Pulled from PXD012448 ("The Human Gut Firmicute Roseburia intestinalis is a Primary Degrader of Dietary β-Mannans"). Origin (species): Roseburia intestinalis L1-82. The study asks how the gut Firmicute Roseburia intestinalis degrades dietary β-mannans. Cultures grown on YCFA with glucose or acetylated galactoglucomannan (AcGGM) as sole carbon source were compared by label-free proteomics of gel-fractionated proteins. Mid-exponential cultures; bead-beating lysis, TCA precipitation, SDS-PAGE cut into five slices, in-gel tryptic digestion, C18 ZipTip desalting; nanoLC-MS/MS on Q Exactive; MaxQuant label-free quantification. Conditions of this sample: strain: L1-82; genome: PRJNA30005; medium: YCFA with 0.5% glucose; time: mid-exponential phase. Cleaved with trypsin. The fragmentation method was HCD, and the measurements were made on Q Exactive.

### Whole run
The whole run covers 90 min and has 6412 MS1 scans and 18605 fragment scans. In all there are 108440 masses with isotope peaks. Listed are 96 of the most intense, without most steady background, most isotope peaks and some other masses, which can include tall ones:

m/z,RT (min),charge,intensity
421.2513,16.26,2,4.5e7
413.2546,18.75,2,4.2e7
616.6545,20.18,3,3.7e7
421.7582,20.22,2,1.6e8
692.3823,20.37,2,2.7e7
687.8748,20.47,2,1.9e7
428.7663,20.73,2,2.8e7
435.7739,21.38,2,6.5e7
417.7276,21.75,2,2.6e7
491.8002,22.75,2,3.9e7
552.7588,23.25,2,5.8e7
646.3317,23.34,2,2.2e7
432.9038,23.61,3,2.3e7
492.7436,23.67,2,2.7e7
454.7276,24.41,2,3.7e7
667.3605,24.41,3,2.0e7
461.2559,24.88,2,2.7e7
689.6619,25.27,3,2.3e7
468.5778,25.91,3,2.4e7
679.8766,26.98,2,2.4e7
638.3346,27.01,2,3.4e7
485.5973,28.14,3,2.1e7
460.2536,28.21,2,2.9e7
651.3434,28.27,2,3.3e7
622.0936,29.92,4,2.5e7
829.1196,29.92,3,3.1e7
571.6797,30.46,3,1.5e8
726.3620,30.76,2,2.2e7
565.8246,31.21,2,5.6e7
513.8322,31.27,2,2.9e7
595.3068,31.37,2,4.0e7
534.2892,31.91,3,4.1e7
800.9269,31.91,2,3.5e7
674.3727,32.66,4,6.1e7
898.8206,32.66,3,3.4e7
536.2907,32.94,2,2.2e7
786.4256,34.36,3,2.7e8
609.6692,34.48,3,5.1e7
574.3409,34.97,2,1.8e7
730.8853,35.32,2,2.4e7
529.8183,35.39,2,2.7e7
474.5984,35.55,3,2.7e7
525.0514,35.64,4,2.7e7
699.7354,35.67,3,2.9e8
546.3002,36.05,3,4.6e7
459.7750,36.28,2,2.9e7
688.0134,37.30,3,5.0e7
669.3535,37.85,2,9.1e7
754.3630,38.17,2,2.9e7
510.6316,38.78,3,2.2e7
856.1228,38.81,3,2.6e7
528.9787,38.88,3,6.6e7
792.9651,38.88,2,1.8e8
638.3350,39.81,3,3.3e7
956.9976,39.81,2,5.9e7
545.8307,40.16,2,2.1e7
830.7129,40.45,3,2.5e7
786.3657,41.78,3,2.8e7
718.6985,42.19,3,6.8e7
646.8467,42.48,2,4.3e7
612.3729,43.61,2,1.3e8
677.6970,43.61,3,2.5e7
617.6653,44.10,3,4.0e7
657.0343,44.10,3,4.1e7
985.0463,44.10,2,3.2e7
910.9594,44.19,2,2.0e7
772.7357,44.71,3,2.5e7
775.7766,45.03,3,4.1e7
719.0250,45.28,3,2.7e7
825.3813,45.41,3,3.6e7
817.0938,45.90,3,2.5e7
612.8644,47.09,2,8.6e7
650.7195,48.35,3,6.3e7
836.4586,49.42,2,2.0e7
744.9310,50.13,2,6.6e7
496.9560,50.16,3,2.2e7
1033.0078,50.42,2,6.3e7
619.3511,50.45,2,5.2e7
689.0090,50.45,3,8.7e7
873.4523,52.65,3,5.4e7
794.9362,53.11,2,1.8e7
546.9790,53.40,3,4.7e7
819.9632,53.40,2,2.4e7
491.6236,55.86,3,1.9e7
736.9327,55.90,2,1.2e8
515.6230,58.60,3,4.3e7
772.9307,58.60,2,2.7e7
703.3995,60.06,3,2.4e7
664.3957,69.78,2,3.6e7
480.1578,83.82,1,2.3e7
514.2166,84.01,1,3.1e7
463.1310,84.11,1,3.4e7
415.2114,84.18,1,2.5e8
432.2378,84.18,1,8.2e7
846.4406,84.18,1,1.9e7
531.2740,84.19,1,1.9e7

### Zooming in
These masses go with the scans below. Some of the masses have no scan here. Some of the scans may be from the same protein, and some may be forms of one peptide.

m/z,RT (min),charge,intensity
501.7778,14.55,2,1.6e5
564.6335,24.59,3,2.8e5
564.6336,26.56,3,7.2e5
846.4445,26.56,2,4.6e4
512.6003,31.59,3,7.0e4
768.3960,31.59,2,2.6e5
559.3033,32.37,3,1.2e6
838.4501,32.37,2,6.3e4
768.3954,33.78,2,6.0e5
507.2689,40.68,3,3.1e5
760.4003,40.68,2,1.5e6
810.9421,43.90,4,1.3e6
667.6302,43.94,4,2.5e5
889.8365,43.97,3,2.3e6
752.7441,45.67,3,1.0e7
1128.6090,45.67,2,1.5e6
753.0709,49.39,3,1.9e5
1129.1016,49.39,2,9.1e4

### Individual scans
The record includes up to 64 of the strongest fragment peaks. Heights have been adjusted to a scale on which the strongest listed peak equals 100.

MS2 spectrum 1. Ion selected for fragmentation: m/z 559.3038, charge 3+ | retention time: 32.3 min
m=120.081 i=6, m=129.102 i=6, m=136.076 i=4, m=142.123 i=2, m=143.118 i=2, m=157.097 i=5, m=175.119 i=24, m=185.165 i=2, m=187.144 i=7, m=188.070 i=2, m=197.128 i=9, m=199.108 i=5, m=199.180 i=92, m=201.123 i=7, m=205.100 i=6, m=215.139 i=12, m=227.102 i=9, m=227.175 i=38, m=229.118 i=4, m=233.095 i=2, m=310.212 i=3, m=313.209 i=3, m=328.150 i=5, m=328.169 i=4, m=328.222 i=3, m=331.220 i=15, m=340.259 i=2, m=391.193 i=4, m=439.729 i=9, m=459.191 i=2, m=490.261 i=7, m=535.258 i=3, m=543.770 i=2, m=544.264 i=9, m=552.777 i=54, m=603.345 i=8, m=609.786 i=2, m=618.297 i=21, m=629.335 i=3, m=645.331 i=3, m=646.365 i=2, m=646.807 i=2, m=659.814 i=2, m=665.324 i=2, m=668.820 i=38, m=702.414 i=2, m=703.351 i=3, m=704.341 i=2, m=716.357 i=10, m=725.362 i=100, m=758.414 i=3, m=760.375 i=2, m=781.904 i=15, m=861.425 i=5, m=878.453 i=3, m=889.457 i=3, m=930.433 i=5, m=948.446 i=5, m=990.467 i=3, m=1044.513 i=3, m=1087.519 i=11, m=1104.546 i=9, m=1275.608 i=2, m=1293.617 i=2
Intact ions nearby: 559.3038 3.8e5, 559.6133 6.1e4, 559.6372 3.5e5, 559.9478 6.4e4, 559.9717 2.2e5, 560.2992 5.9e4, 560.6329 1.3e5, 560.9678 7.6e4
Interpretation: IILTMPETMSVERR [high, 99%]
Protein: cysteine synthase (cysK, C7GAZ8)
Ion assignments:
m=120.081 i=6 "unassigned", m=129.102 i=6 "unassigned", m=136.076 i=4 "unassigned", m=142.123 i=2 "unassigned", m=143.118 i=2 "unassigned", m=157.097 i=5 "unassigned", m=175.119 i=24 "y1", m=185.165 i=2 "unassigned", m=187.144 i=7 "internal LT-CO", m=188.070 i=2 "unassigned", m=197.128 i=9 "internal LT-H2O", m=199.108 i=5 "internal PE-CO", m=199.180 i=92 "a2", m=201.123 i=7 "internal VE-CO", m=205.100 i=6 "internal TM-CO", m=215.139 i=12 "internal LT", m=227.102 i=9 "internal PE", m=227.175 i=38 "b2", m=229.118 i=4 "internal VE", m=233.095 i=2 "internal TM", m=310.212 i=3 "internal ILT-H2O", m=313.209 i=3 "y2-H2O", m=328.150 i=5 "internal PET", m=328.169 i=4 "unassigned", m=328.222 i=3 "internal ILT", m=331.220 i=15 "y2", m=340.259 i=2 "b3", m=391.193 i=4 "unassigned", m=439.729 i=9 "y7²⁺", m=459.191 i=2 "internal TMPE", m=490.261 i=7 "unassigned", m=535.258 i=3 "unassigned", m=543.770 i=2 "y9-H2O²⁺", m=544.264 i=9 "y9-NH3²⁺", m=552.777 i=54 "y9²⁺", m=603.345 i=8 "unassigned", m=609.786 i=2 "y10-NH3²⁺", m=618.297 i=21 "y10²⁺", m=629.335 i=3 "y5-NH3", m=645.331 i=3 "unassigned", m=646.365 i=2 "y5", m=646.807 i=2 "unassigned", m=659.814 i=2 "y11-H2O²⁺", m=665.324 i=2 "unassigned", m=668.820 i=38 "y11²⁺", m=702.414 i=2 "unassigned", m=703.351 i=3 "unassigned", m=704.341 i=2 "unassigned", m=716.357 i=10 "y12-H2O²⁺", m=725.362 i=100 "y12²⁺", m=758.414 i=3 "unassigned", m=760.375 i=2 "y6-NH3", m=781.904 i=15 "y13²⁺", m=861.425 i=5 "y7-NH3", m=878.453 i=3 "y7", m=889.457 i=3 "unassigned", m=930.433 i=5 "unassigned", m=948.446 i=5 "unassigned", m=990.467 i=3 "y8-NH3", m=1044.513 i=3 "unassigned", m=1087.519 i=11 "y9-NH3", m=1104.546 i=9 "y9", m=1275.608 i=2 "unassigned", m=1293.617 i=2 "unassigned"
Likely co-fragmented peptide: EALAM(ox)GADEAVLVTDR/3 at m/z 559.61, with y3 391.193, y4 490.261, y5 603.345, y6 702.414

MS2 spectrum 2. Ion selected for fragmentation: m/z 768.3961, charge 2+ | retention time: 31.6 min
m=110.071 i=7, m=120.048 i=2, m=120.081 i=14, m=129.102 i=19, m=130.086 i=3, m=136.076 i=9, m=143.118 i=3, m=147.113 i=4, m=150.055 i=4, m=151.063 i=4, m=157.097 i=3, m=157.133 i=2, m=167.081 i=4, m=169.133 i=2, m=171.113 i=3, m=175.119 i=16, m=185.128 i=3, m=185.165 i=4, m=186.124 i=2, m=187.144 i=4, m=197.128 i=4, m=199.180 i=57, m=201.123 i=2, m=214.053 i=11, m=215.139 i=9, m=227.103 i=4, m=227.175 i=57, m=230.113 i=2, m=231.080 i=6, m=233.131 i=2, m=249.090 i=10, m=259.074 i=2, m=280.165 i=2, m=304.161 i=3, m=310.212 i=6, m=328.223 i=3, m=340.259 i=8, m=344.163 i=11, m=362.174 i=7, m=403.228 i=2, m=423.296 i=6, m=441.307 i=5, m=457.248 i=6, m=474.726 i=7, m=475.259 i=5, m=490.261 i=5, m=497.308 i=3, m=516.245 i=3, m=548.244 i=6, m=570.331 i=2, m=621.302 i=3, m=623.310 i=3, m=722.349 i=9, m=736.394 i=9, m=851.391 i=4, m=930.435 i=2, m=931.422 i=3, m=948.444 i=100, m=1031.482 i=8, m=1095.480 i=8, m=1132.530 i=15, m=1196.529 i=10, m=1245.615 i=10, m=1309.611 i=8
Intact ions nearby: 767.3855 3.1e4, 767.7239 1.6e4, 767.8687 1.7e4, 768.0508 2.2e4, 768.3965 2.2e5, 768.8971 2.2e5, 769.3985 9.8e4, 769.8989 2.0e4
Compared with scan 1, this peptide measures about 140.11 Da lighter. Shared peaks include scan 1's b2, b3 and y1. Shifted by that mass, divided by the ion's charge: that scan's y10²⁺ to 548.244 (y9²⁺ here).
Interpretation: IILTM(ox)PETMSVER [high, 99%]
Protein: cysteine synthase (cysK, C7GAZ8)
Ion assignments:
m=110.071 i=7 "unassigned", m=120.048 i=2 "unassigned", m=120.081 i=14 "unassigned", m=129.102 i=19 "unassigned", m=130.086 i=3 "unassigned", m=136.076 i=9 "unassigned", m=143.118 i=3 "unassigned", m=147.113 i=4 "unassigned", m=150.055 i=4 "unassigned", m=151.063 i=4 "unassigned", m=157.097 i=3 "unassigned", m=157.133 i=2 "unassigned", m=167.081 i=4 "unassigned", m=169.133 i=2 "unassigned", m=171.113 i=3 "unassigned", m=175.119 i=16 "y1", m=185.128 i=3 "unassigned", m=185.165 i=4 "unassigned", m=186.124 i=2 "unassigned", m=187.144 i=4 "internal LT-CO", m=197.128 i=4 "internal LT-H2O", m=199.180 i=57 "a2", m=201.123 i=2 "unassigned", m=214.053 i=11 "unassigned", m=215.139 i=9 "internal LT", m=227.103 i=4 "internal PE", m=227.175 i=57 "b2", m=230.113 i=2 "unassigned", m=231.080 i=6 "internal TM(ox)-H2O", m=233.131 i=2 "unassigned", m=249.090 i=10 "internal TM(ox)", m=259.074 i=2 "unassigned", m=280.165 i=2 "unassigned", m=304.161 i=3 "y2", m=310.212 i=6 "internal ILT-H2O", m=328.223 i=3 "internal ILT", m=340.259 i=8 "b3", m=344.163 i=11 "internal LTM(ox)-H2O", m=362.174 i=7 "internal LTM(ox)", m=403.228 i=2 "y3", m=423.296 i=6 "b4-H2O", m=441.307 i=5 "b4", m=457.248 i=6 "unassigned", m=474.726 i=7 "y8²⁺", m=475.259 i=5 "internal ILTM(ox)", m=490.261 i=5 "y4", m=497.308 i=3 "unassigned", m=516.245 i=3 "y9-CH4SO²⁺", m=548.244 i=6 "y9²⁺", m=570.331 i=2 "b5-H2O", m=621.302 i=3 "y5", m=623.310 i=3 "unassigned", m=722.349 i=9 "y6", m=736.394 i=9 "precursor-CH4SO²⁺", m=851.391 i=4 "y7", m=930.435 i=2 "y8-H2O", m=931.422 i=3 "y8-NH3", m=948.444 i=100 "y8", m=1031.482 i=8 "y9-CH4SO", m=1095.480 i=8 "y9", m=1132.530 i=15 "y10-CH4SO", m=1196.529 i=10 "y10", m=1245.615 i=10 "y11-CH4SO", m=1309.611 i=8 "y11"

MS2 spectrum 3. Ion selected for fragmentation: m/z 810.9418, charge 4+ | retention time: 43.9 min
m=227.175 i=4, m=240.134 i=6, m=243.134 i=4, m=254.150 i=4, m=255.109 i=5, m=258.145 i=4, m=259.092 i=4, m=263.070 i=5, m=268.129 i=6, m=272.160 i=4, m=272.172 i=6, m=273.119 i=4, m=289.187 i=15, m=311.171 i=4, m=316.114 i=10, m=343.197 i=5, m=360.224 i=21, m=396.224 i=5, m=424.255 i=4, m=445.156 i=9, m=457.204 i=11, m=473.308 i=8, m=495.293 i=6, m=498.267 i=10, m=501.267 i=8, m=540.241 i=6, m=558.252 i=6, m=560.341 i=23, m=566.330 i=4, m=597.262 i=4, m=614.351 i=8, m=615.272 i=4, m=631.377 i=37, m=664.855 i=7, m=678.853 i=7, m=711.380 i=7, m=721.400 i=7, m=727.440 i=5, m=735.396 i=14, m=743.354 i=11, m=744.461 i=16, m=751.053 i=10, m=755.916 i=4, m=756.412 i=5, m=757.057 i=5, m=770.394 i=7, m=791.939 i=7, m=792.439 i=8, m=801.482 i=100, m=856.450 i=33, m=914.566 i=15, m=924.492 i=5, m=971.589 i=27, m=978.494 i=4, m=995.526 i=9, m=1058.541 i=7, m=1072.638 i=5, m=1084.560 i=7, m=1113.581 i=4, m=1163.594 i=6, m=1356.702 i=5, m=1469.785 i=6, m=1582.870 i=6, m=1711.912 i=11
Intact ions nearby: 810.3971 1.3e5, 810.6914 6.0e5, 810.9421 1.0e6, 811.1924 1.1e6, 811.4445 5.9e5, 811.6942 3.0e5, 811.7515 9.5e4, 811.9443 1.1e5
Interpretation: DAEEKGLLKEGSVIIEPTSGNTGIGLASIAAAK with an M+1 precursor [high, 98%]
Protein: cysteine synthase (cysK, C7GAZ8)
Ion assignments:
m=227.175 i=4 "internal LL", m=240.134 i=6 "internal EK-H2O", m=243.134 i=4 "internal IE", m=254.150 i=4 "unassigned", m=255.109 i=5 "internal GNT-H2O", m=258.145 i=4 "internal EK", m=259.092 i=4 "internal EE", m=263.070 i=5 "unassigned", m=268.129 i=6 "unassigned", m=272.160 i=4 "y3-NH3", m=272.172 i=6 "unassigned", m=273.119 i=4 "internal GNT", m=289.187 i=15 "y3", m=311.171 i=4 "unassigned", m=316.114 i=10 "b3", m=343.197 i=5 "y4-NH3", m=360.224 i=21 "y4", m=396.224 i=5 "unassigned", m=424.255 i=4 "unassigned", m=445.156 i=9 "b4", m=457.204 i=11 "internal PTSGN", m=473.308 i=8 "y5", m=495.293 i=6 "unassigned", m=498.267 i=10 "unassigned", m=501.267 i=8 "unassigned", m=540.241 i=6 "unassigned", m=558.252 i=6 "internal PTSGNT", m=560.341 i=23 "y6", m=566.330 i=4 "unassigned", m=597.262 i=4 "unassigned", m=614.351 i=8 "y7-NH3", m=615.272 i=4 "unassigned", m=631.377 i=37 "y7", m=664.855 i=7 "unassigned", m=678.853 i=7 "b13²⁺", m=711.380 i=7 "unassigned", m=721.400 i=7 "unassigned", m=727.440 i=5 "y8-NH3", m=735.396 i=14 "b14²⁺", m=743.354 i=11 "b7", m=744.461 i=16 "y8", m=751.053 i=10 "unassigned", m=755.916 i=4 "y17-H2O²⁺", m=756.412 i=5 "y17-NH3²⁺", m=757.057 i=5 "b22³⁺", m=770.394 i=7 "unassigned", m=791.939 i=7 "b15²⁺", m=792.439 i=8 "b15²⁺ M+1", m=801.482 i=100 "y9", m=856.450 i=33 "unassigned", m=914.566 i=15 "y10", m=924.492 i=5 "unassigned", m=971.589 i=27 "y11", m=978.494 i=4 "unassigned", m=995.526 i=9 "unassigned", m=1058.541 i=7 "unassigned", m=1072.638 i=5 "y12", m=1084.560 i=7 "b21²⁺", m=1113.581 i=4 "b10", m=1163.594 i=6 "b23²⁺", m=1356.702 i=5 "b13", m=1469.785 i=6 "b14", m=1582.870 i=6 "b15", m=1711.912 i=11 "b16"

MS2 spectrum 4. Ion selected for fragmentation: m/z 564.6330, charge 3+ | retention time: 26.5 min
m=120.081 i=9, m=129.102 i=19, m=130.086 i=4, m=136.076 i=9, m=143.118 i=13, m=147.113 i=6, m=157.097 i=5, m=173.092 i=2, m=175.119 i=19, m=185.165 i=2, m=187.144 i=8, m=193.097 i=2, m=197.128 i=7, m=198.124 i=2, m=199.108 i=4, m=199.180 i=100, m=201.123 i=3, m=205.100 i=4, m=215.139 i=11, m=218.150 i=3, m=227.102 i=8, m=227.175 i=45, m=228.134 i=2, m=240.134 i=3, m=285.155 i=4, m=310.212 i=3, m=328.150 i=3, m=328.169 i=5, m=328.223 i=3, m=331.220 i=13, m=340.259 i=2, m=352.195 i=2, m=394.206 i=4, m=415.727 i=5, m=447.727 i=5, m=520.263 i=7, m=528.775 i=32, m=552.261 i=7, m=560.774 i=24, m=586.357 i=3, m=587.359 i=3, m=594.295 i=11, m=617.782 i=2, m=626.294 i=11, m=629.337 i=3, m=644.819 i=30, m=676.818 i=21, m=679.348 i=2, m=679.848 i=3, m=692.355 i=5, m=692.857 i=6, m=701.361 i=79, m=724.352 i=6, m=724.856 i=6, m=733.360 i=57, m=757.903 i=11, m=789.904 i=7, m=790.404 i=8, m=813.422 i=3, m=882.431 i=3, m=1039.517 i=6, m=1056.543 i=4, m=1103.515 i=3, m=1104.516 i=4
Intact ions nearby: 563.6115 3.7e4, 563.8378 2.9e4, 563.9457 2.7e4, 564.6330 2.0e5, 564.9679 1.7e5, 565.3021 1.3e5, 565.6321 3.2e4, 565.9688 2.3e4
Against scan 1, this peptide measures about 15.99 Da heavier. The peaks in common include that scan's b2, b3, y1 and y2. Shifted by that mass, divided by the ion's charge: scan 1's y7²⁺ to 447.727, y9²⁺ to 560.774, y10²⁺ to 626.294, y11²⁺ to 676.818, y12²⁺ to 733.360.
Interpretation: IILTMPETM(ox)SVERR [high, 99%]
Protein: cysteine synthase (cysK, C7GAZ8)
Ion assignments:
m=120.081 i=9 "unassigned", m=129.102 i=19 "unassigned", m=130.086 i=4 "unassigned", m=136.076 i=9 "unassigned", m=143.118 i=13 "unassigned", m=147.113 i=6 "unassigned", m=157.097 i=5 "unassigned", m=173.092 i=2 "unassigned", m=175.119 i=19 "y1", m=185.165 i=2 "unassigned", m=187.144 i=8 "internal LT-CO", m=193.097 i=2 "unassigned", m=197.128 i=7 "internal LT-H2O", m=198.124 i=2 "unassigned", m=199.108 i=4 "internal PE-CO", m=199.180 i=100 "a2", m=201.123 i=3 "unassigned", m=205.100 i=4 "unassigned", m=215.139 i=11 "internal LT", m=218.150 i=3 "unassigned", m=227.102 i=8 "internal PE", m=227.175 i=45 "b2", m=228.134 i=2 "unassigned", m=240.134 i=3 "unassigned", m=285.155 i=4 "unassigned", m=310.212 i=3 "internal ILT-H2O", m=328.150 i=3 "internal PET", m=328.169 i=5 "unassigned", m=328.223 i=3 "internal ILT", m=331.220 i=13 "y2", m=340.259 i=2 "b3", m=352.195 i=2 "unassigned", m=394.206 i=4 "unassigned", m=415.727 i=5 "y7-CH4SO²⁺", m=447.727 i=5 "y7²⁺", m=520.263 i=7 "unassigned", m=528.775 i=32 "y9-CH4SO²⁺", m=552.261 i=7 "y9-NH3²⁺", m=560.774 i=24 "y9²⁺", m=586.357 i=3 "unassigned", m=587.359 i=3 "unassigned", m=594.295 i=11 "y10-CH4SO²⁺", m=617.782 i=2 "y10-NH3²⁺", m=626.294 i=11 "y10²⁺", m=629.337 i=3 "y5-NH3", m=644.819 i=30 "y11-CH4SO²⁺", m=676.818 i=21 "y11²⁺", m=679.348 i=2 "unassigned", m=679.848 i=3 "unassigned", m=692.355 i=5 "unassigned", m=692.857 i=6 "unassigned", m=701.361 i=79 "y12-CH4SO²⁺", m=724.352 i=6 "y12-H2O²⁺", m=724.856 i=6 "y12-H2O²⁺ M+1", m=733.360 i=57 "y12²⁺", m=757.903 i=11 "y13-CH4SO²⁺", m=789.904 i=7 "y13²⁺", m=790.404 i=8 "y13²⁺ M+1", m=813.422 i=3 "unassigned", m=882.431 i=3 "unassigned", m=1039.517 i=6 "unassigned", m=1056.543 i=4 "y9-CH4SO", m=1103.515 i=3 "y9-NH3", m=1104.516 i=4 "y9-NH3 M+1"

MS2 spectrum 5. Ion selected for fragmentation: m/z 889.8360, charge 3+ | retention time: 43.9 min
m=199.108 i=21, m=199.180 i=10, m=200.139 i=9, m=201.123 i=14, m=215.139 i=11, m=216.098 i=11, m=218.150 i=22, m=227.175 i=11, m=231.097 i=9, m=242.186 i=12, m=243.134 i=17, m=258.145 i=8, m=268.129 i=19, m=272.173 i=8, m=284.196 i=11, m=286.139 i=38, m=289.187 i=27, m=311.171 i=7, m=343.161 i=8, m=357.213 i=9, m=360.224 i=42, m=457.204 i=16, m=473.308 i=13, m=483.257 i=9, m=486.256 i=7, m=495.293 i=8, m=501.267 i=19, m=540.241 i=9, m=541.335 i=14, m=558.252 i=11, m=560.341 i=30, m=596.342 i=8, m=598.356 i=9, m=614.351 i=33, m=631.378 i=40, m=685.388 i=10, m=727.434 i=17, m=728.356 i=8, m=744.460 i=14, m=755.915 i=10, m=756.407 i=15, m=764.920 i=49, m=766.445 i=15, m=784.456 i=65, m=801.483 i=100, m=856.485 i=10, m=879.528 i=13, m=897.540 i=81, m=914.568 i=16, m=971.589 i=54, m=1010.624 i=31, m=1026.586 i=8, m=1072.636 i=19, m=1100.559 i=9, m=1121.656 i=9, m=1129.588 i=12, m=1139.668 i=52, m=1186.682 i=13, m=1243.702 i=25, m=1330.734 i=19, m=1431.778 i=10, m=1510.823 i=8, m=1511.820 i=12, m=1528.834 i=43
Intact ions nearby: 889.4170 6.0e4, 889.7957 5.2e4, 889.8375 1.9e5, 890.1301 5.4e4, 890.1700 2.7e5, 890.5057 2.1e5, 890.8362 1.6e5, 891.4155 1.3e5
Interpretation: GLLKEGSVIIEPTSGNTGIGLASIAAAK [high, 99%]
Protein: cysteine synthase (cysK, C7GAZ8)
Ion assignments:
m=199.108 i=21 "internal PT", m=199.180 i=10 "internal LL-CO", m=200.139 i=9 "y2-H2O", m=201.123 i=14 "y2-NH3", m=215.139 i=11 "internal IE-CO", m=216.098 i=11 "internal NT", m=218.150 i=22 "y2", m=227.175 i=11 "internal LL", m=231.097 i=9 "unassigned", m=242.186 i=12 "internal LK", m=243.134 i=17 "internal IE", m=258.145 i=8 "internal KE", m=268.129 i=19 "internal PTS-H2O", m=272.173 i=8 "unassigned", m=284.196 i=11 "b3", m=286.139 i=38 "internal PTS", m=289.187 i=27 "y3", m=311.171 i=7 "unassigned", m=343.161 i=8 "internal PTSG", m=357.213 i=9 "internal GSVI", m=360.224 i=42 "y4", m=457.204 i=16 "internal PTSGN", m=473.308 i=13 "y5", m=483.257 i=9 "unassigned", m=486.256 i=7 "unassigned", m=495.293 i=8 "unassigned", m=501.267 i=19 "unassigned", m=540.241 i=9 "unassigned", m=541.335 i=14 "b5", m=558.252 i=11 "internal PTSGNT", m=560.341 i=30 "y6", m=596.342 i=8 "unassigned", m=598.356 i=9 "b6", m=614.351 i=33 "y7-NH3", m=631.378 i=40 "y7", m=685.388 i=10 "b7", m=727.434 i=17 "y8-NH3", m=728.356 i=8 "unassigned", m=744.460 i=14 "y8", m=755.915 i=10 "y17-H2O²⁺", m=756.407 i=15 "y17-NH3²⁺", m=764.920 i=49 "y17²⁺", m=766.445 i=15 "b8-H2O", m=784.456 i=65 "b8", m=801.483 i=100 "y9", m=856.485 i=10 "unassigned", m=879.528 i=13 "b9-H2O", m=897.540 i=81 "b9", m=914.568 i=16 "y10", m=971.589 i=54 "y11", m=1010.624 i=31 "b10", m=1026.586 i=8 "unassigned", m=1072.636 i=19 "y12", m=1100.559 i=9 "unassigned", m=1121.656 i=9 "b11-H2O", m=1129.588 i=12 "unassigned", m=1139.668 i=52 "b11", m=1186.682 i=13 "y13", m=1243.702 i=25 "y14", m=1330.734 i=19 "y15", m=1431.778 i=10 "y16", m=1510.823 i=8 "y17-H2O", m=1511.820 i=12 "y17-H2O M+1", m=1528.834 i=43 "y17"

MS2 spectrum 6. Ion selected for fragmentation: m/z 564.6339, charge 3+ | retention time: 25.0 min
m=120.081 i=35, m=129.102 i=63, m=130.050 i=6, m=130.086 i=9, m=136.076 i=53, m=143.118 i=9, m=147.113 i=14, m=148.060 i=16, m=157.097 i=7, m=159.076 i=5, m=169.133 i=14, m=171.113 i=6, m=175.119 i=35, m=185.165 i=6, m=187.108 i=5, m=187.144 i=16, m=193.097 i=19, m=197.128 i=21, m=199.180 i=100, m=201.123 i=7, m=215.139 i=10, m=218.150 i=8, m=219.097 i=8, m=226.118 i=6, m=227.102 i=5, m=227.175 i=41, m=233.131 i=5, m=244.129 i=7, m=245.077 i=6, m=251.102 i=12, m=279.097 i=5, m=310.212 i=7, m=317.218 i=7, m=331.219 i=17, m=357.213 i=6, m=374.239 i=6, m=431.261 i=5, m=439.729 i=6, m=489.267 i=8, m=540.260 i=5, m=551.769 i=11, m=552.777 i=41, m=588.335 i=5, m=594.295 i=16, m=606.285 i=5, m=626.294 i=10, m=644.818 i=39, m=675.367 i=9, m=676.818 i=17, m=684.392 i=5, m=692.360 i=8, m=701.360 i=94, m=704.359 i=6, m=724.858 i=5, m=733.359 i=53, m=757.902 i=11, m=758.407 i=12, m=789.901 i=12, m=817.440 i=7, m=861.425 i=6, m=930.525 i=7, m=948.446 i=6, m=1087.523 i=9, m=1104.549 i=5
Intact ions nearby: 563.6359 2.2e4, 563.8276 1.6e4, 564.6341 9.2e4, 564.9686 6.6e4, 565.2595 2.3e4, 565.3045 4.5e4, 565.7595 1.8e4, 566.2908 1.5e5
Same precursor as scan 4. A modification may sit on another residue here, which would move the fragments between the two sites. Recurring here: that scan's b2, y1, y2, y10²⁺, y11²⁺, y12²⁺ and y13²⁺.
Interpretation: IILTM(ox)PETMSVERR [high, 99%]
Protein: cysteine synthase (cysK, C7GAZ8)
Ion assignments:
m=120.081 i=35 "unassigned", m=129.102 i=63 "unassigned", m=130.050 i=6 "unassigned", m=130.086 i=9 "unassigned", m=136.076 i=53 "unassigned", m=143.118 i=9 "unassigned", m=147.113 i=14 "unassigned", m=148.060 i=16 "unassigned", m=157.097 i=7 "unassigned", m=159.076 i=5 "unassigned", m=169.133 i=14 "unassigned", m=171.113 i=6 "unassigned", m=175.119 i=35 "y1", m=185.165 i=6 "unassigned", m=187.108 i=5 "unassigned", m=187.144 i=16 "unassigned", m=193.097 i=19 "unassigned", m=197.128 i=21 "unassigned", m=199.180 i=100 "a2", m=201.123 i=7 "unassigned", m=215.139 i=10 "unassigned", m=218.150 i=8 "unassigned", m=219.097 i=8 "unassigned", m=226.118 i=6 "unassigned", m=227.102 i=5 "unassigned", m=227.175 i=41 "b2", m=233.131 i=5 "unassigned", m=244.129 i=7 "unassigned", m=245.077 i=6 "unassigned", m=251.102 i=12 "unassigned", m=279.097 i=5 "unassigned", m=310.212 i=7 "unassigned", m=317.218 i=7 "unassigned", m=331.219 i=17 "y2", m=357.213 i=6 "unassigned", m=374.239 i=6 "unassigned", m=431.261 i=5 "unassigned", m=439.729 i=6 "y7²⁺", m=489.267 i=8 "unassigned", m=540.260 i=5 "unassigned", m=551.769 i=11 "unassigned", m=552.777 i=41 "y9²⁺", m=588.335 i=5 "unassigned", m=594.295 i=16 "y10-CH4SO²⁺", m=606.285 i=5 "unassigned", m=626.294 i=10 "y10²⁺", m=644.818 i=39 "y11-CH4SO²⁺", m=675.367 i=9 "unassigned", m=676.818 i=17 "y11²⁺", m=684.392 i=5 "unassigned", m=692.360 i=8 "unassigned", m=701.360 i=94 "y12-CH4SO²⁺", m=704.359 i=6 "unassigned", m=724.858 i=5 "unassigned", m=733.359 i=53 "y12²⁺", m=757.902 i=11 "y13-CH4SO²⁺", m=758.407 i=12 "y13-CH4SO²⁺ M+1", m=789.901 i=12 "y13²⁺", m=817.440 i=7 "unassigned", m=861.425 i=6 "y7-NH3", m=930.525 i=7 "unassigned", m=948.446 i=6 "unassigned", m=1087.523 i=9 "y9-NH3", m=1104.549 i=5 "y9"

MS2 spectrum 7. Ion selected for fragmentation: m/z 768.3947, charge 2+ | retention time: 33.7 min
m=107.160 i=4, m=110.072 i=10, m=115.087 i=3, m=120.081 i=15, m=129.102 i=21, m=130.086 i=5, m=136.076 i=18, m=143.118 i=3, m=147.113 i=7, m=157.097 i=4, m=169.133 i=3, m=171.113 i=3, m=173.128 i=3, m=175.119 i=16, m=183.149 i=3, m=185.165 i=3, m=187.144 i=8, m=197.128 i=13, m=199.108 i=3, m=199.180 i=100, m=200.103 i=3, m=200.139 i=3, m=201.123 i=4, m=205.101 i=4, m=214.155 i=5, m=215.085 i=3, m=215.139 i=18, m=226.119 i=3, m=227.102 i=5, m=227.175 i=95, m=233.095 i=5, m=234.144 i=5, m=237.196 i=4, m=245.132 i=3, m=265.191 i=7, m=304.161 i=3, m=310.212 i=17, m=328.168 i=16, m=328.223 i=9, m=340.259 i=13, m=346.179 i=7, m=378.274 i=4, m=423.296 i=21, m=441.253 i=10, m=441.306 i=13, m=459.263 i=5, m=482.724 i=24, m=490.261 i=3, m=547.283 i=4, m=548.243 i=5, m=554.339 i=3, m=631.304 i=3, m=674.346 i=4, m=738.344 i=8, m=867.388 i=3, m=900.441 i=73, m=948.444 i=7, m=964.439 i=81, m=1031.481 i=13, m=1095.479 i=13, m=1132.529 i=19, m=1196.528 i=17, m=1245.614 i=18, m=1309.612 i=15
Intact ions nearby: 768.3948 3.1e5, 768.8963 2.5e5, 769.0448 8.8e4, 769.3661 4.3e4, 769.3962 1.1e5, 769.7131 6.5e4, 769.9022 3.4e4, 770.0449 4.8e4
Same precursor as scan 2, but 2 min later. A modification may sit on another residue here, which would move the fragments between the two sites. The peaks in common include that scan's b4, y1, y2, y4, y9, y9²⁺, y10 and y11.
Interpretation: IILTMPETM(ox)SVER [high, 99%]
Protein: cysteine synthase (cysK, C7GAZ8)
Ion assignments:
m=107.160 i=4 "unassigned", m=110.072 i=10 "unassigned", m=115.087 i=3 "unassigned", m=120.081 i=15 "unassigned", m=129.102 i=21 "unassigned", m=130.086 i=5 "unassigned", m=136.076 i=18 "unassigned", m=143.118 i=3 "unassigned", m=147.113 i=7 "unassigned", m=157.097 i=4 "unassigned", m=169.133 i=3 "unassigned", m=171.113 i=3 "unassigned", m=173.128 i=3 "unassigned", m=175.119 i=16 "y1", m=183.149 i=3 "unassigned", m=185.165 i=3 "unassigned", m=187.144 i=8 "internal LT-CO", m=197.128 i=13 "internal LT-H2O", m=199.108 i=3 "internal PE-CO", m=199.180 i=100 "a2", m=200.103 i=3 "unassigned", m=200.139 i=3 "unassigned", m=201.123 i=4 "unassigned", m=205.101 i=4 "internal TM-CO", m=214.155 i=5 "unassigned", m=215.085 i=3 "internal TM-H2O", m=215.139 i=18 "internal LT", m=226.119 i=3 "unassigned", m=227.102 i=5 "internal PE", m=227.175 i=95 "b2", m=233.095 i=5 "internal TM", m=234.144 i=5 "unassigned", m=237.196 i=4 "unassigned", m=245.132 i=3 "unassigned", m=265.191 i=7 "unassigned", m=304.161 i=3 "y2", m=310.212 i=17 "internal ILT-H2O", m=328.168 i=16 "internal LTM-H2O", m=328.223 i=9 "internal ILT", m=340.259 i=13 "b3", m=346.179 i=7 "internal LTM", m=378.274 i=4 "unassigned", m=423.296 i=21 "b4-H2O", m=441.253 i=10 "unassigned", m=441.306 i=13 "b4", m=459.263 i=5 "internal ILTM", m=482.724 i=24 "y8²⁺", m=490.261 i=3 "y4", m=547.283 i=4 "unassigned", m=548.243 i=5 "y9²⁺", m=554.339 i=3 "b5-H2O", m=631.304 i=3 "unassigned", m=674.346 i=4 "y6-CH4SO", m=738.344 i=8 "y6", m=867.388 i=3 "y7", m=900.441 i=73 "y8-CH4SO", m=948.444 i=7 "unassigned", m=964.439 i=81 "y8", m=1031.481 i=13 "y9-CH4SO", m=1095.479 i=13 "y9", m=1132.529 i=19 "y10-CH4SO", m=1196.528 i=17 "y10", m=1245.614 i=18 "y11-CH4SO", m=1309.612 i=15 "y11"

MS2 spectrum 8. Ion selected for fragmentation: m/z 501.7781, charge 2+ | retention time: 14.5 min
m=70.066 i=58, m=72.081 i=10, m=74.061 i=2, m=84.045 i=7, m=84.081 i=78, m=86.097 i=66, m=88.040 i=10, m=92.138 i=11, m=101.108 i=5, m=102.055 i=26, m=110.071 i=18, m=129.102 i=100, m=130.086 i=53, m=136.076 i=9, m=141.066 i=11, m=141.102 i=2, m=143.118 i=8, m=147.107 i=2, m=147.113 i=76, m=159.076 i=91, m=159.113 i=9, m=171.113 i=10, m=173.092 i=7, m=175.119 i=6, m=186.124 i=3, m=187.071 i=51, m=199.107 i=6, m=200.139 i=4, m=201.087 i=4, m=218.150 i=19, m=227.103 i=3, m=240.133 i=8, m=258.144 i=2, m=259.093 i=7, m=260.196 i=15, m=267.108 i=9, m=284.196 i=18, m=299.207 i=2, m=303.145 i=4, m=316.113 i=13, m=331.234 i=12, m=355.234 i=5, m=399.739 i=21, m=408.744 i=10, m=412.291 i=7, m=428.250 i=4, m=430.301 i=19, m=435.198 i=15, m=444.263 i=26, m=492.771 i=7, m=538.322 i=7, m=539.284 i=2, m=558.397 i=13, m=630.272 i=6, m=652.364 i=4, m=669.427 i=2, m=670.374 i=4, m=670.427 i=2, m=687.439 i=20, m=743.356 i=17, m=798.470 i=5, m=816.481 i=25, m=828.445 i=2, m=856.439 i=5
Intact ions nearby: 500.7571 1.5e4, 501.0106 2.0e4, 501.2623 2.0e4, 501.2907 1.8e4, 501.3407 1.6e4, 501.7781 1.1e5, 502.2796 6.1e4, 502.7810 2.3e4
Interpretation: DAEEKGLLK [high, 99%]
Protein: cysteine synthase (cysK, C7GAZ8)
Ion assignments:
m=70.066 i=58 "unassigned", m=72.081 i=10 "unassigned", m=74.061 i=2 "unassigned", m=84.045 i=7 "immonium E-H2O", m=84.081 i=78 "immonium K-NH3", m=86.097 i=66 "immonium L/I", m=88.040 i=10 "a1", m=92.138 i=11 "unassigned", m=101.108 i=5 "immonium K", m=102.055 i=26 "immonium E", m=110.071 i=18 "unassigned", m=129.102 i=100 "y1-H2O", m=130.086 i=53 "y1-NH3", m=136.076 i=9 "unassigned", m=141.066 i=11 "unassigned", m=141.102 i=2 "unassigned", m=143.118 i=8 "internal GL-CO", m=147.107 i=2 "unassigned", m=147.113 i=76 "y1", m=159.076 i=91 "a2", m=159.113 i=9 "unassigned", m=171.113 i=10 "internal GL", m=173.092 i=7 "internal AE-CO", m=175.119 i=6 "unassigned", m=186.124 i=3 "internal KG", m=187.071 i=51 "b2", m=199.107 i=6 "unassigned", m=200.139 i=4 "unassigned", m=201.087 i=4 "internal AE", m=218.150 i=19 "unassigned", m=227.103 i=3 "unassigned", m=240.133 i=8 "internal EK-H2O", m=258.144 i=2 "internal EK", m=259.093 i=7 "internal EE", m=260.196 i=15 "y2", m=267.108 i=9 "unassigned", m=284.196 i=18 "internal GLL", m=299.207 i=2 "internal KGL", m=303.145 i=4 "unassigned", m=316.113 i=13 "b3", m=331.234 i=12 "unassigned", m=355.234 i=5 "unassigned", m=399.739 i=21 "y7-H2O²⁺", m=408.744 i=10 "y7²⁺", m=412.291 i=7 "y4-H2O", m=428.250 i=4 "internal EKGL", m=430.301 i=19 "y4", m=435.198 i=15 "unassigned", m=444.263 i=26 "y8²⁺", m=492.771 i=7 "precursor-H2O²⁺", m=538.322 i=7 "unassigned", m=539.284 i=2 "unassigned", m=558.397 i=13 "y5", m=630.272 i=6 "b6", m=652.364 i=4 "unassigned", m=669.427 i=2 "y6-H2O", m=670.374 i=4 "unassigned", m=670.427 i=2 "unassigned", m=687.439 i=20 "y6", m=743.356 i=17 "b7", m=798.470 i=5 "y7-H2O", m=816.481 i=25 "y7", m=828.445 i=2 "a8", m=856.439 i=5 "b8"

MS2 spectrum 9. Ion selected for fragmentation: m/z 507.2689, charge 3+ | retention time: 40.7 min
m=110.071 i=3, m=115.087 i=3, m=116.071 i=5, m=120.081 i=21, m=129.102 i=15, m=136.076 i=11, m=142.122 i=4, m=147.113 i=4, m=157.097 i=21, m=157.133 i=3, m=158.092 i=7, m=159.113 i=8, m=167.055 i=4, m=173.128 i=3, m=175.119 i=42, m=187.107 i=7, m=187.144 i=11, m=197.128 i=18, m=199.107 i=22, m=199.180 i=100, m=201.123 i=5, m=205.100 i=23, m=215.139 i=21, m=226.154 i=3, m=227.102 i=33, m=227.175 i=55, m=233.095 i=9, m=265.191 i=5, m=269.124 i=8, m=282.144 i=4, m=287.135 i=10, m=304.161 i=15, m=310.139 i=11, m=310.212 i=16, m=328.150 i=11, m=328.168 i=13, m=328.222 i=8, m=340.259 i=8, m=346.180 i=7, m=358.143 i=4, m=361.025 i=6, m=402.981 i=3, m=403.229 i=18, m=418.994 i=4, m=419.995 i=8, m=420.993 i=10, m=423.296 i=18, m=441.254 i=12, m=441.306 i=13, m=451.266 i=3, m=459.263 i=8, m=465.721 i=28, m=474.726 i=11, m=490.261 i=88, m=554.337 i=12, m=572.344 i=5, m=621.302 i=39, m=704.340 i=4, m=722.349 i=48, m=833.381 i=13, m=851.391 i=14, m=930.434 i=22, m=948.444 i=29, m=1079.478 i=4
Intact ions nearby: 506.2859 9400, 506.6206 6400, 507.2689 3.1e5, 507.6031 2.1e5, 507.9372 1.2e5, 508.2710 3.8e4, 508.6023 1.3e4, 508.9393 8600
Against scan 7, the neutral mass is about 15.99 Da lighter. The peaks in common include that scan's b2, b3, b4, y1, y2 and y4. Moved by the same mass, divided by the ion's charge: that scan's y6 to 722.349, y7 to 851.391, y8 to 948.444, y8²⁺ to 474.726, y9 to 1079.478.
Interpretation: IILTMPETMSVER [high, 99%]
Protein: cysteine synthase (cysK, C7GAZ8)
Ion assignments:
m=110.071 i=3 "unassigned", m=115.087 i=3 "unassigned", m=116.071 i=5 "unassigned", m=120.081 i=21 "unassigned", m=129.102 i=15 "unassigned", m=136.076 i=11 "unassigned", m=142.122 i=4 "unassigned", m=147.113 i=4 "unassigned", m=157.097 i=21 "unassigned", m=157.133 i=3 "unassigned", m=158.092 i=7 "y1-NH3", m=159.113 i=8 "internal SV-CO", m=167.055 i=4 "unassigned", m=173.128 i=3 "unassigned", m=175.119 i=42 "y1", m=187.107 i=7 "internal SV", m=187.144 i=11 "internal LT-CO", m=197.128 i=18 "internal LT-H2O", m=199.107 i=22 "internal PE-CO", m=199.180 i=100 "a2", m=201.123 i=5 "unassigned", m=205.100 i=23 "internal TM-CO", m=215.139 i=21 "internal LT", m=226.154 i=3 "unassigned", m=227.102 i=33 "internal PE", m=227.175 i=55 "b2", m=233.095 i=9 "internal TM", m=265.191 i=5 "unassigned", m=269.124 i=8 "unassigned", m=282.144 i=4 "unassigned", m=287.135 i=10 "y2-NH3", m=304.161 i=15 "y2", m=310.139 i=11 "internal PET-H2O", m=310.212 i=16 "internal ILT-H2O", m=328.150 i=11 "internal PET", m=328.168 i=13 "internal LTM-H2O", m=328.222 i=8 "internal ILT", m=340.259 i=8 "b3", m=346.180 i=7 "internal LTM", m=358.143 i=4 "internal MPE", m=361.025 i=6 "unassigned", m=402.981 i=3 "unassigned", m=403.229 i=18 "y3", m=418.994 i=4 "unassigned", m=419.995 i=8 "unassigned", m=420.993 i=10 "unassigned", m=423.296 i=18 "b4-H2O", m=441.254 i=12 "unassigned", m=441.306 i=13 "b4", m=451.266 i=3 "unassigned", m=459.263 i=8 "internal ILTM", m=465.721 i=28 "y8-H2O²⁺", m=474.726 i=11 "y8²⁺", m=490.261 i=88 "y4", m=554.337 i=12 "b5-H2O", m=572.344 i=5 "b5", m=621.302 i=39 "y5", m=704.340 i=4 "y6-H2O", m=722.349 i=48 "y6", m=833.381 i=13 "y7-H2O", m=851.391 i=14 "y7", m=930.434 i=22 "y8-H2O", m=948.444 i=29 "y8", m=1079.478 i=4 "y9"

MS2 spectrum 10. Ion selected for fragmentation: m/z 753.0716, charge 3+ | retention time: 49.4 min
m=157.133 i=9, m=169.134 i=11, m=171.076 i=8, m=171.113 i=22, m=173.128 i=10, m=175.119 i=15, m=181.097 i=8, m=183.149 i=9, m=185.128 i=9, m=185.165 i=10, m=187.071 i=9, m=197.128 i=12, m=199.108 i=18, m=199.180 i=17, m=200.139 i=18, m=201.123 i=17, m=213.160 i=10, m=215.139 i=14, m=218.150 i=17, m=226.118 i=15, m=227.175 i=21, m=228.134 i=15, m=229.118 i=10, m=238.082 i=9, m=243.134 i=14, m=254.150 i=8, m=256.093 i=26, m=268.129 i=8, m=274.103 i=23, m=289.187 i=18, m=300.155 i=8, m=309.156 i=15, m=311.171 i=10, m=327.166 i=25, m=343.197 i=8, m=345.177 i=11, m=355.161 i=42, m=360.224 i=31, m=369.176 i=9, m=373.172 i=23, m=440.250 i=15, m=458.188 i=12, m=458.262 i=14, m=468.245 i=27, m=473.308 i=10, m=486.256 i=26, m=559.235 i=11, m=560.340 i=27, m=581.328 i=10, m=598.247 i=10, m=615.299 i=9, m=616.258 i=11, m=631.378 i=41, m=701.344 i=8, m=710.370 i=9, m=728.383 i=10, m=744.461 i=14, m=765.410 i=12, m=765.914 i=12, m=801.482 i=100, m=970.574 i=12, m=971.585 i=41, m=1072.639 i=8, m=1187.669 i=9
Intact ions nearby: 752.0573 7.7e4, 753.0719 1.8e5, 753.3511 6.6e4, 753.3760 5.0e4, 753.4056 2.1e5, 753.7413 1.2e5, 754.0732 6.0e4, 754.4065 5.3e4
Against scan 5, this peptide measures about 410.29 Da lighter. The peaks in common include that scan's y4, y5, y6, y7, y8, y9, y11 and y12.
Interpretation: EGSVIIEPTSGN(deam)TGIGLASIAAAK [fairly high, 95%]
Protein: cysteine synthase (cysK, C7GAZ8)
Ion assignments:
m=157.133 i=9 "internal LA-CO", m=169.134 i=11 "unassigned", m=171.076 i=8 "unassigned", m=171.113 i=22 "internal GI", m=173.128 i=10 "unassigned", m=175.119 i=15 "unassigned", m=181.097 i=8 "internal PT-H2O", m=183.149 i=9 "unassigned", m=185.128 i=9 "internal LA", m=185.165 i=10 "internal VI-CO", m=187.071 i=9 "b2", m=197.128 i=12 "unassigned", m=199.108 i=18 "internal PT", m=199.180 i=17 "internal II-CO", m=200.139 i=18 "y2-H2O", m=201.123 i=17 "y2-NH3", m=213.160 i=10 "internal VI", m=215.139 i=14 "internal IE-CO", m=218.150 i=17 "y2", m=226.118 i=15 "unassigned", m=227.175 i=21 "internal II", m=228.134 i=15 "internal GIG", m=229.118 i=10 "unassigned", m=238.082 i=9 "unassigned", m=243.134 i=14 "internal IE", m=254.150 i=8 "unassigned", m=256.093 i=26 "b3-H2O", m=268.129 i=8 "unassigned", m=274.103 i=23 "b3", m=289.187 i=18 "y3", m=300.155 i=8 "unassigned", m=309.156 i=15 "unassigned", m=311.171 i=10 "unassigned", m=327.166 i=25 "unassigned", m=343.197 i=8 "y4-NH3", m=345.177 i=11 "a4", m=355.161 i=42 "b4-H2O", m=360.224 i=31 "y4", m=369.176 i=9 "unassigned", m=373.172 i=23 "b4", m=440.250 i=15 "unassigned", m=458.188 i=12 "internal PTSGN(deam)", m=458.262 i=14 "a5", m=468.245 i=27 "b5-H2O", m=473.308 i=10 "y5", m=486.256 i=26 "b5", m=559.235 i=11 "internal PTSGN(deam)T", m=560.340 i=27 "y6", m=581.328 i=10 "b6-H2O", m=598.247 i=10 "unassigned", m=615.299 i=9 "unassigned", m=616.258 i=11 "unassigned", m=631.378 i=41 "y7", m=701.344 i=8 "unassigned", m=710.370 i=9 "b7-H2O", m=728.383 i=10 "b7", m=744.461 i=14 "y8", m=765.410 i=12 "y17²⁺", m=765.914 i=12 "y17²⁺ M+1", m=801.482 i=100 "y9", m=970.574 i=12 "unassigned", m=971.585 i=41 "y11", m=1072.639 i=8 "y12", m=1187.669 i=9 "y13"

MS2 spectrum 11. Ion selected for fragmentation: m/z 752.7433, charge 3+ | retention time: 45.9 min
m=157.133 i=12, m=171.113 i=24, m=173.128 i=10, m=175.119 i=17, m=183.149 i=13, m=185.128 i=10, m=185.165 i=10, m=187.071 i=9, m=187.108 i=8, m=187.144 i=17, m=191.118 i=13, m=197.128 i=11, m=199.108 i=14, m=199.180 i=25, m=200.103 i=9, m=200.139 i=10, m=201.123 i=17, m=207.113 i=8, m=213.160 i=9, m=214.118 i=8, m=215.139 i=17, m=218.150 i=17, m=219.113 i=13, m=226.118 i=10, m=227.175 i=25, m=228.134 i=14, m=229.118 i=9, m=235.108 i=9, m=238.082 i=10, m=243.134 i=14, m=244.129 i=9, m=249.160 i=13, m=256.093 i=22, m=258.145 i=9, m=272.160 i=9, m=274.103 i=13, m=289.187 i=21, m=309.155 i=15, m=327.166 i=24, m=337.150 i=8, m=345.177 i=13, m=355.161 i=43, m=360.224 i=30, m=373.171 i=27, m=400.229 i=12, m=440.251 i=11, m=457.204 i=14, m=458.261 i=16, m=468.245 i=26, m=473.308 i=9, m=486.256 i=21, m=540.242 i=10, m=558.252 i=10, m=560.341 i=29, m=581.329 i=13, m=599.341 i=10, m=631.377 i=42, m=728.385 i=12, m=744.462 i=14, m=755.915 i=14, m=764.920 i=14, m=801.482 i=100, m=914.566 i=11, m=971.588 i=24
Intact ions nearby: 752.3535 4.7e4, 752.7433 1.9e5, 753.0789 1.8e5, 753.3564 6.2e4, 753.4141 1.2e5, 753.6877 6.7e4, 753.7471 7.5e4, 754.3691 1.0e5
Against scan 10, the neutral mass is about 0.98 Da lighter. Shared peaks include that scan's y3, y4, y5, y6, y7, y8, y9 and y11. Moved by the same mass, divided by the ion's charge: scan 10's y17²⁺ to 764.920.
Interpretation: EGSVIIEPTSGNTGIGLASIAAAK [high, 99%]
Protein: cysteine synthase (cysK, C7GAZ8)
Ion assignments:
m=157.133 i=12 "internal LA-CO", m=171.113 i=24 "internal GI", m=173.128 i=10 "unassigned", m=175.119 i=17 "unassigned", m=183.149 i=13 "unassigned", m=185.128 i=10 "internal LA", m=185.165 i=10 "internal VI-CO", m=187.071 i=9 "b2", m=187.108 i=8 "internal SV", m=187.144 i=17 "unassigned", m=191.118 i=13 "unassigned", m=197.128 i=11 "unassigned", m=199.108 i=14 "internal PT", m=199.180 i=25 "internal II-CO", m=200.103 i=9 "unassigned", m=200.139 i=10 "y2-H2O", m=201.123 i=17 "y2-NH3", m=207.113 i=8 "unassigned", m=213.160 i=9 "internal VI", m=214.118 i=8 "internal AAA", m=215.139 i=17 "internal IE-CO", m=218.150 i=17 "y2", m=219.113 i=13 "unassigned", m=226.118 i=10 "internal GSV-H2O", m=227.175 i=25 "internal II", m=228.134 i=14 "internal GIG", m=229.118 i=9 "unassigned", m=235.108 i=9 "unassigned", m=238.082 i=10 "unassigned", m=243.134 i=14 "internal IE", m=244.129 i=9 "internal GSV", m=249.160 i=13 "unassigned", m=256.093 i=22 "b3-H2O", m=258.145 i=9 "unassigned", m=272.160 i=9 "y3-NH3", m=274.103 i=13 "b3", m=289.187 i=21 "y3", m=309.155 i=15 "unassigned", m=327.166 i=24 "unassigned", m=337.150 i=8 "unassigned", m=345.177 i=13 "a4", m=355.161 i=43 "b4-H2O", m=360.224 i=30 "y4", m=373.171 i=27 "b4", m=400.229 i=12 "unassigned", m=440.251 i=11 "unassigned", m=457.204 i=14 "internal PTSGN", m=458.261 i=16 "a5", m=468.245 i=26 "b5-H2O", m=473.308 i=9 "y5", m=486.256 i=21 "b5", m=540.242 i=10 "unassigned", m=558.252 i=10 "internal PTSGNT", m=560.341 i=29 "y6", m=581.329 i=13 "b6-H2O", m=599.341 i=10 "b6", m=631.377 i=42 "y7", m=728.385 i=12 "b7", m=744.462 i=14 "y8", m=755.915 i=14 "y17-H2O²⁺", m=764.920 i=14 "y17²⁺", m=801.482 i=100 "y9", m=914.566 i=11 "y10", m=971.588 i=24 "y11"

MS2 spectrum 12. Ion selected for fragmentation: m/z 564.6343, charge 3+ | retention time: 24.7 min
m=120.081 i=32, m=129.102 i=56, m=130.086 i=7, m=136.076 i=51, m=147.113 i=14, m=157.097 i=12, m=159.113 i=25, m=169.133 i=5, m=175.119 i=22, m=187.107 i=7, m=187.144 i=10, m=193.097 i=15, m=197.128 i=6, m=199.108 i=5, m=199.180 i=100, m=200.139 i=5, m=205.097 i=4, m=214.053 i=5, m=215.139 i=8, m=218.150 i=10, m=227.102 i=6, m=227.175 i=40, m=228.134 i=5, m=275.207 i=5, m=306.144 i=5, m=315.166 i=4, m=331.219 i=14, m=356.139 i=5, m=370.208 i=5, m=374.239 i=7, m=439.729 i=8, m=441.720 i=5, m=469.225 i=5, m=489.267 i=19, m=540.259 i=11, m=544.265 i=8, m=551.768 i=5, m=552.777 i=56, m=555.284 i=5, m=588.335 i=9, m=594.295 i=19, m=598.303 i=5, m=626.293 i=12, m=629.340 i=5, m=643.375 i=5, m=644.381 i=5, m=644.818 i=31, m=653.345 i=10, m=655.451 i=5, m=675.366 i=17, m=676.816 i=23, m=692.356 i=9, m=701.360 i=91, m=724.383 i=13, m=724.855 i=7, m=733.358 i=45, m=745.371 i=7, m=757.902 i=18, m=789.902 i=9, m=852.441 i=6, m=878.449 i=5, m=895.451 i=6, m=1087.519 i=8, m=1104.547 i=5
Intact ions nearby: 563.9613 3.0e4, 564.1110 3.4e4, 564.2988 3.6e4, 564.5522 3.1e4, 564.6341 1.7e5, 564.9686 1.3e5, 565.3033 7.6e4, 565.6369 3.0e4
Same precursor as scan 6 and at about the same time. Shared peaks include scan 6's y2, y7²⁺, y9, y9²⁺, y10²⁺, y11²⁺, y12²⁺ and y13²⁺.
Interpretation: IILTM(ox)PETMSVERR [high, 99%]
Protein: cysteine synthase (cysK, C7GAZ8)
Ion assignments:
m=120.081 i=32 "unassigned", m=129.102 i=56 "unassigned", m=130.086 i=7 "unassigned", m=136.076 i=51 "unassigned", m=147.113 i=14 "unassigned", m=157.097 i=12 "unassigned", m=159.113 i=25 "unassigned", m=169.133 i=5 "unassigned", m=175.119 i=22 "y1", m=187.107 i=7 "unassigned", m=187.144 i=10 "unassigned", m=193.097 i=15 "unassigned", m=197.128 i=6 "unassigned", m=199.108 i=5 "unassigned", m=199.180 i=100 "a2", m=200.139 i=5 "unassigned", m=205.097 i=4 "unassigned", m=214.053 i=5 "unassigned", m=215.139 i=8 "unassigned", m=218.150 i=10 "unassigned", m=227.102 i=6 "unassigned", m=227.175 i=40 "b2", m=228.134 i=5 "unassigned", m=275.207 i=5 "unassigned", m=306.144 i=5 "unassigned", m=315.166 i=4 "unassigned", m=331.219 i=14 "y2", m=356.139 i=5 "unassigned", m=370.208 i=5 "unassigned", m=374.239 i=7 "unassigned", m=439.729 i=8 "y7²⁺", m=441.720 i=5 "unassigned", m=469.225 i=5 "unassigned", m=489.267 i=19 "unassigned", m=540.259 i=11 "unassigned", m=544.265 i=8 "y9-NH3²⁺", m=551.768 i=5 "unassigned", m=552.777 i=56 "y9²⁺", m=555.284 i=5 "unassigned", m=588.335 i=9 "b5", m=594.295 i=19 "y10-CH4SO²⁺", m=598.303 i=5 "unassigned", m=626.293 i=12 "y10²⁺", m=629.340 i=5 "y5-NH3", m=643.375 i=5 "unassigned", m=644.381 i=5 "unassigned", m=644.818 i=31 "y11-CH4SO²⁺", m=653.345 i=10 "unassigned", m=655.451 i=5 "unassigned", m=675.366 i=17 "unassigned", m=676.816 i=23 "y11²⁺", m=692.356 i=9 "unassigned", m=701.360 i=91 "y12-CH4SO²⁺", m=724.383 i=13 "unassigned", m=724.855 i=7 "unassigned", m=733.358 i=45 "y12²⁺", m=745.371 i=7 "unassigned", m=757.902 i=18 "y13-CH4SO²⁺", m=789.902 i=9 "y13²⁺", m=852.441 i=6 "unassigned", m=878.449 i=5 "y7", m=895.451 i=6 "unassigned", m=1087.519 i=8 "y9-NH3", m=1104.547 i=5 "y9"

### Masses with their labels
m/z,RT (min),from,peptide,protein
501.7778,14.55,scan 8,DAEEKGLLK,cysK
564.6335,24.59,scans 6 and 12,IILTM(ox)PETMSVERR,cysK
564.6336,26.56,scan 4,IILTMPETM(ox)SVERR,cysK
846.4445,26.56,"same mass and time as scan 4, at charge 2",IILTMPETM(ox)SVERR,cysK
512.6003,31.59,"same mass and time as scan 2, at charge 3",IILTM(ox)PETMSVER,cysK
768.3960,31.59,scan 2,IILTM(ox)PETMSVER,cysK
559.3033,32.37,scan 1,IILTMPETMSVERR,cysK
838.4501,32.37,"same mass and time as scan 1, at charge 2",IILTMPETMSVERR,cysK
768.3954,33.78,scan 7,IILTMPETM(ox)SVER,cysK
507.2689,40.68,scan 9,IILTMPETMSVER,cysK
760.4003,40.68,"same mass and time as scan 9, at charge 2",IILTMPETMSVER,cysK
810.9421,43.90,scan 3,DAEEKGLLKEGSVIIEPTSGNTGIGLASIAAAK with an M+1 precursor,cysK
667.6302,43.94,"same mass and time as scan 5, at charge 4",GLLKEGSVIIEPTSGNTGIGLASIAAAK,cysK
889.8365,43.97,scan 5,GLLKEGSVIIEPTSGNTGIGLASIAAAK,cysK
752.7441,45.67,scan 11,EGSVIIEPTSGNTGIGLASIAAAK,cysK
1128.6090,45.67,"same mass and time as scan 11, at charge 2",EGSVIIEPTSGNTGIGLASIAAAK,cysK
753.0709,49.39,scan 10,EGSVIIEPTSGN(deam)TGIGLASIAAAK,cysK
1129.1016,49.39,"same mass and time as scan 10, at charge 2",EGSVIIEPTSGN(deam)TGIGLASIAAAK,cysK

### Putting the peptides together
- Scans 1, 2, 3, 4, 5, 6, 7, 8, 9, 10, 11 and 12: 6 peptides of cysteine synthase (cysK, C7GAZ8). These scans cover residues 57-89 and 93-106 of its 310 residues.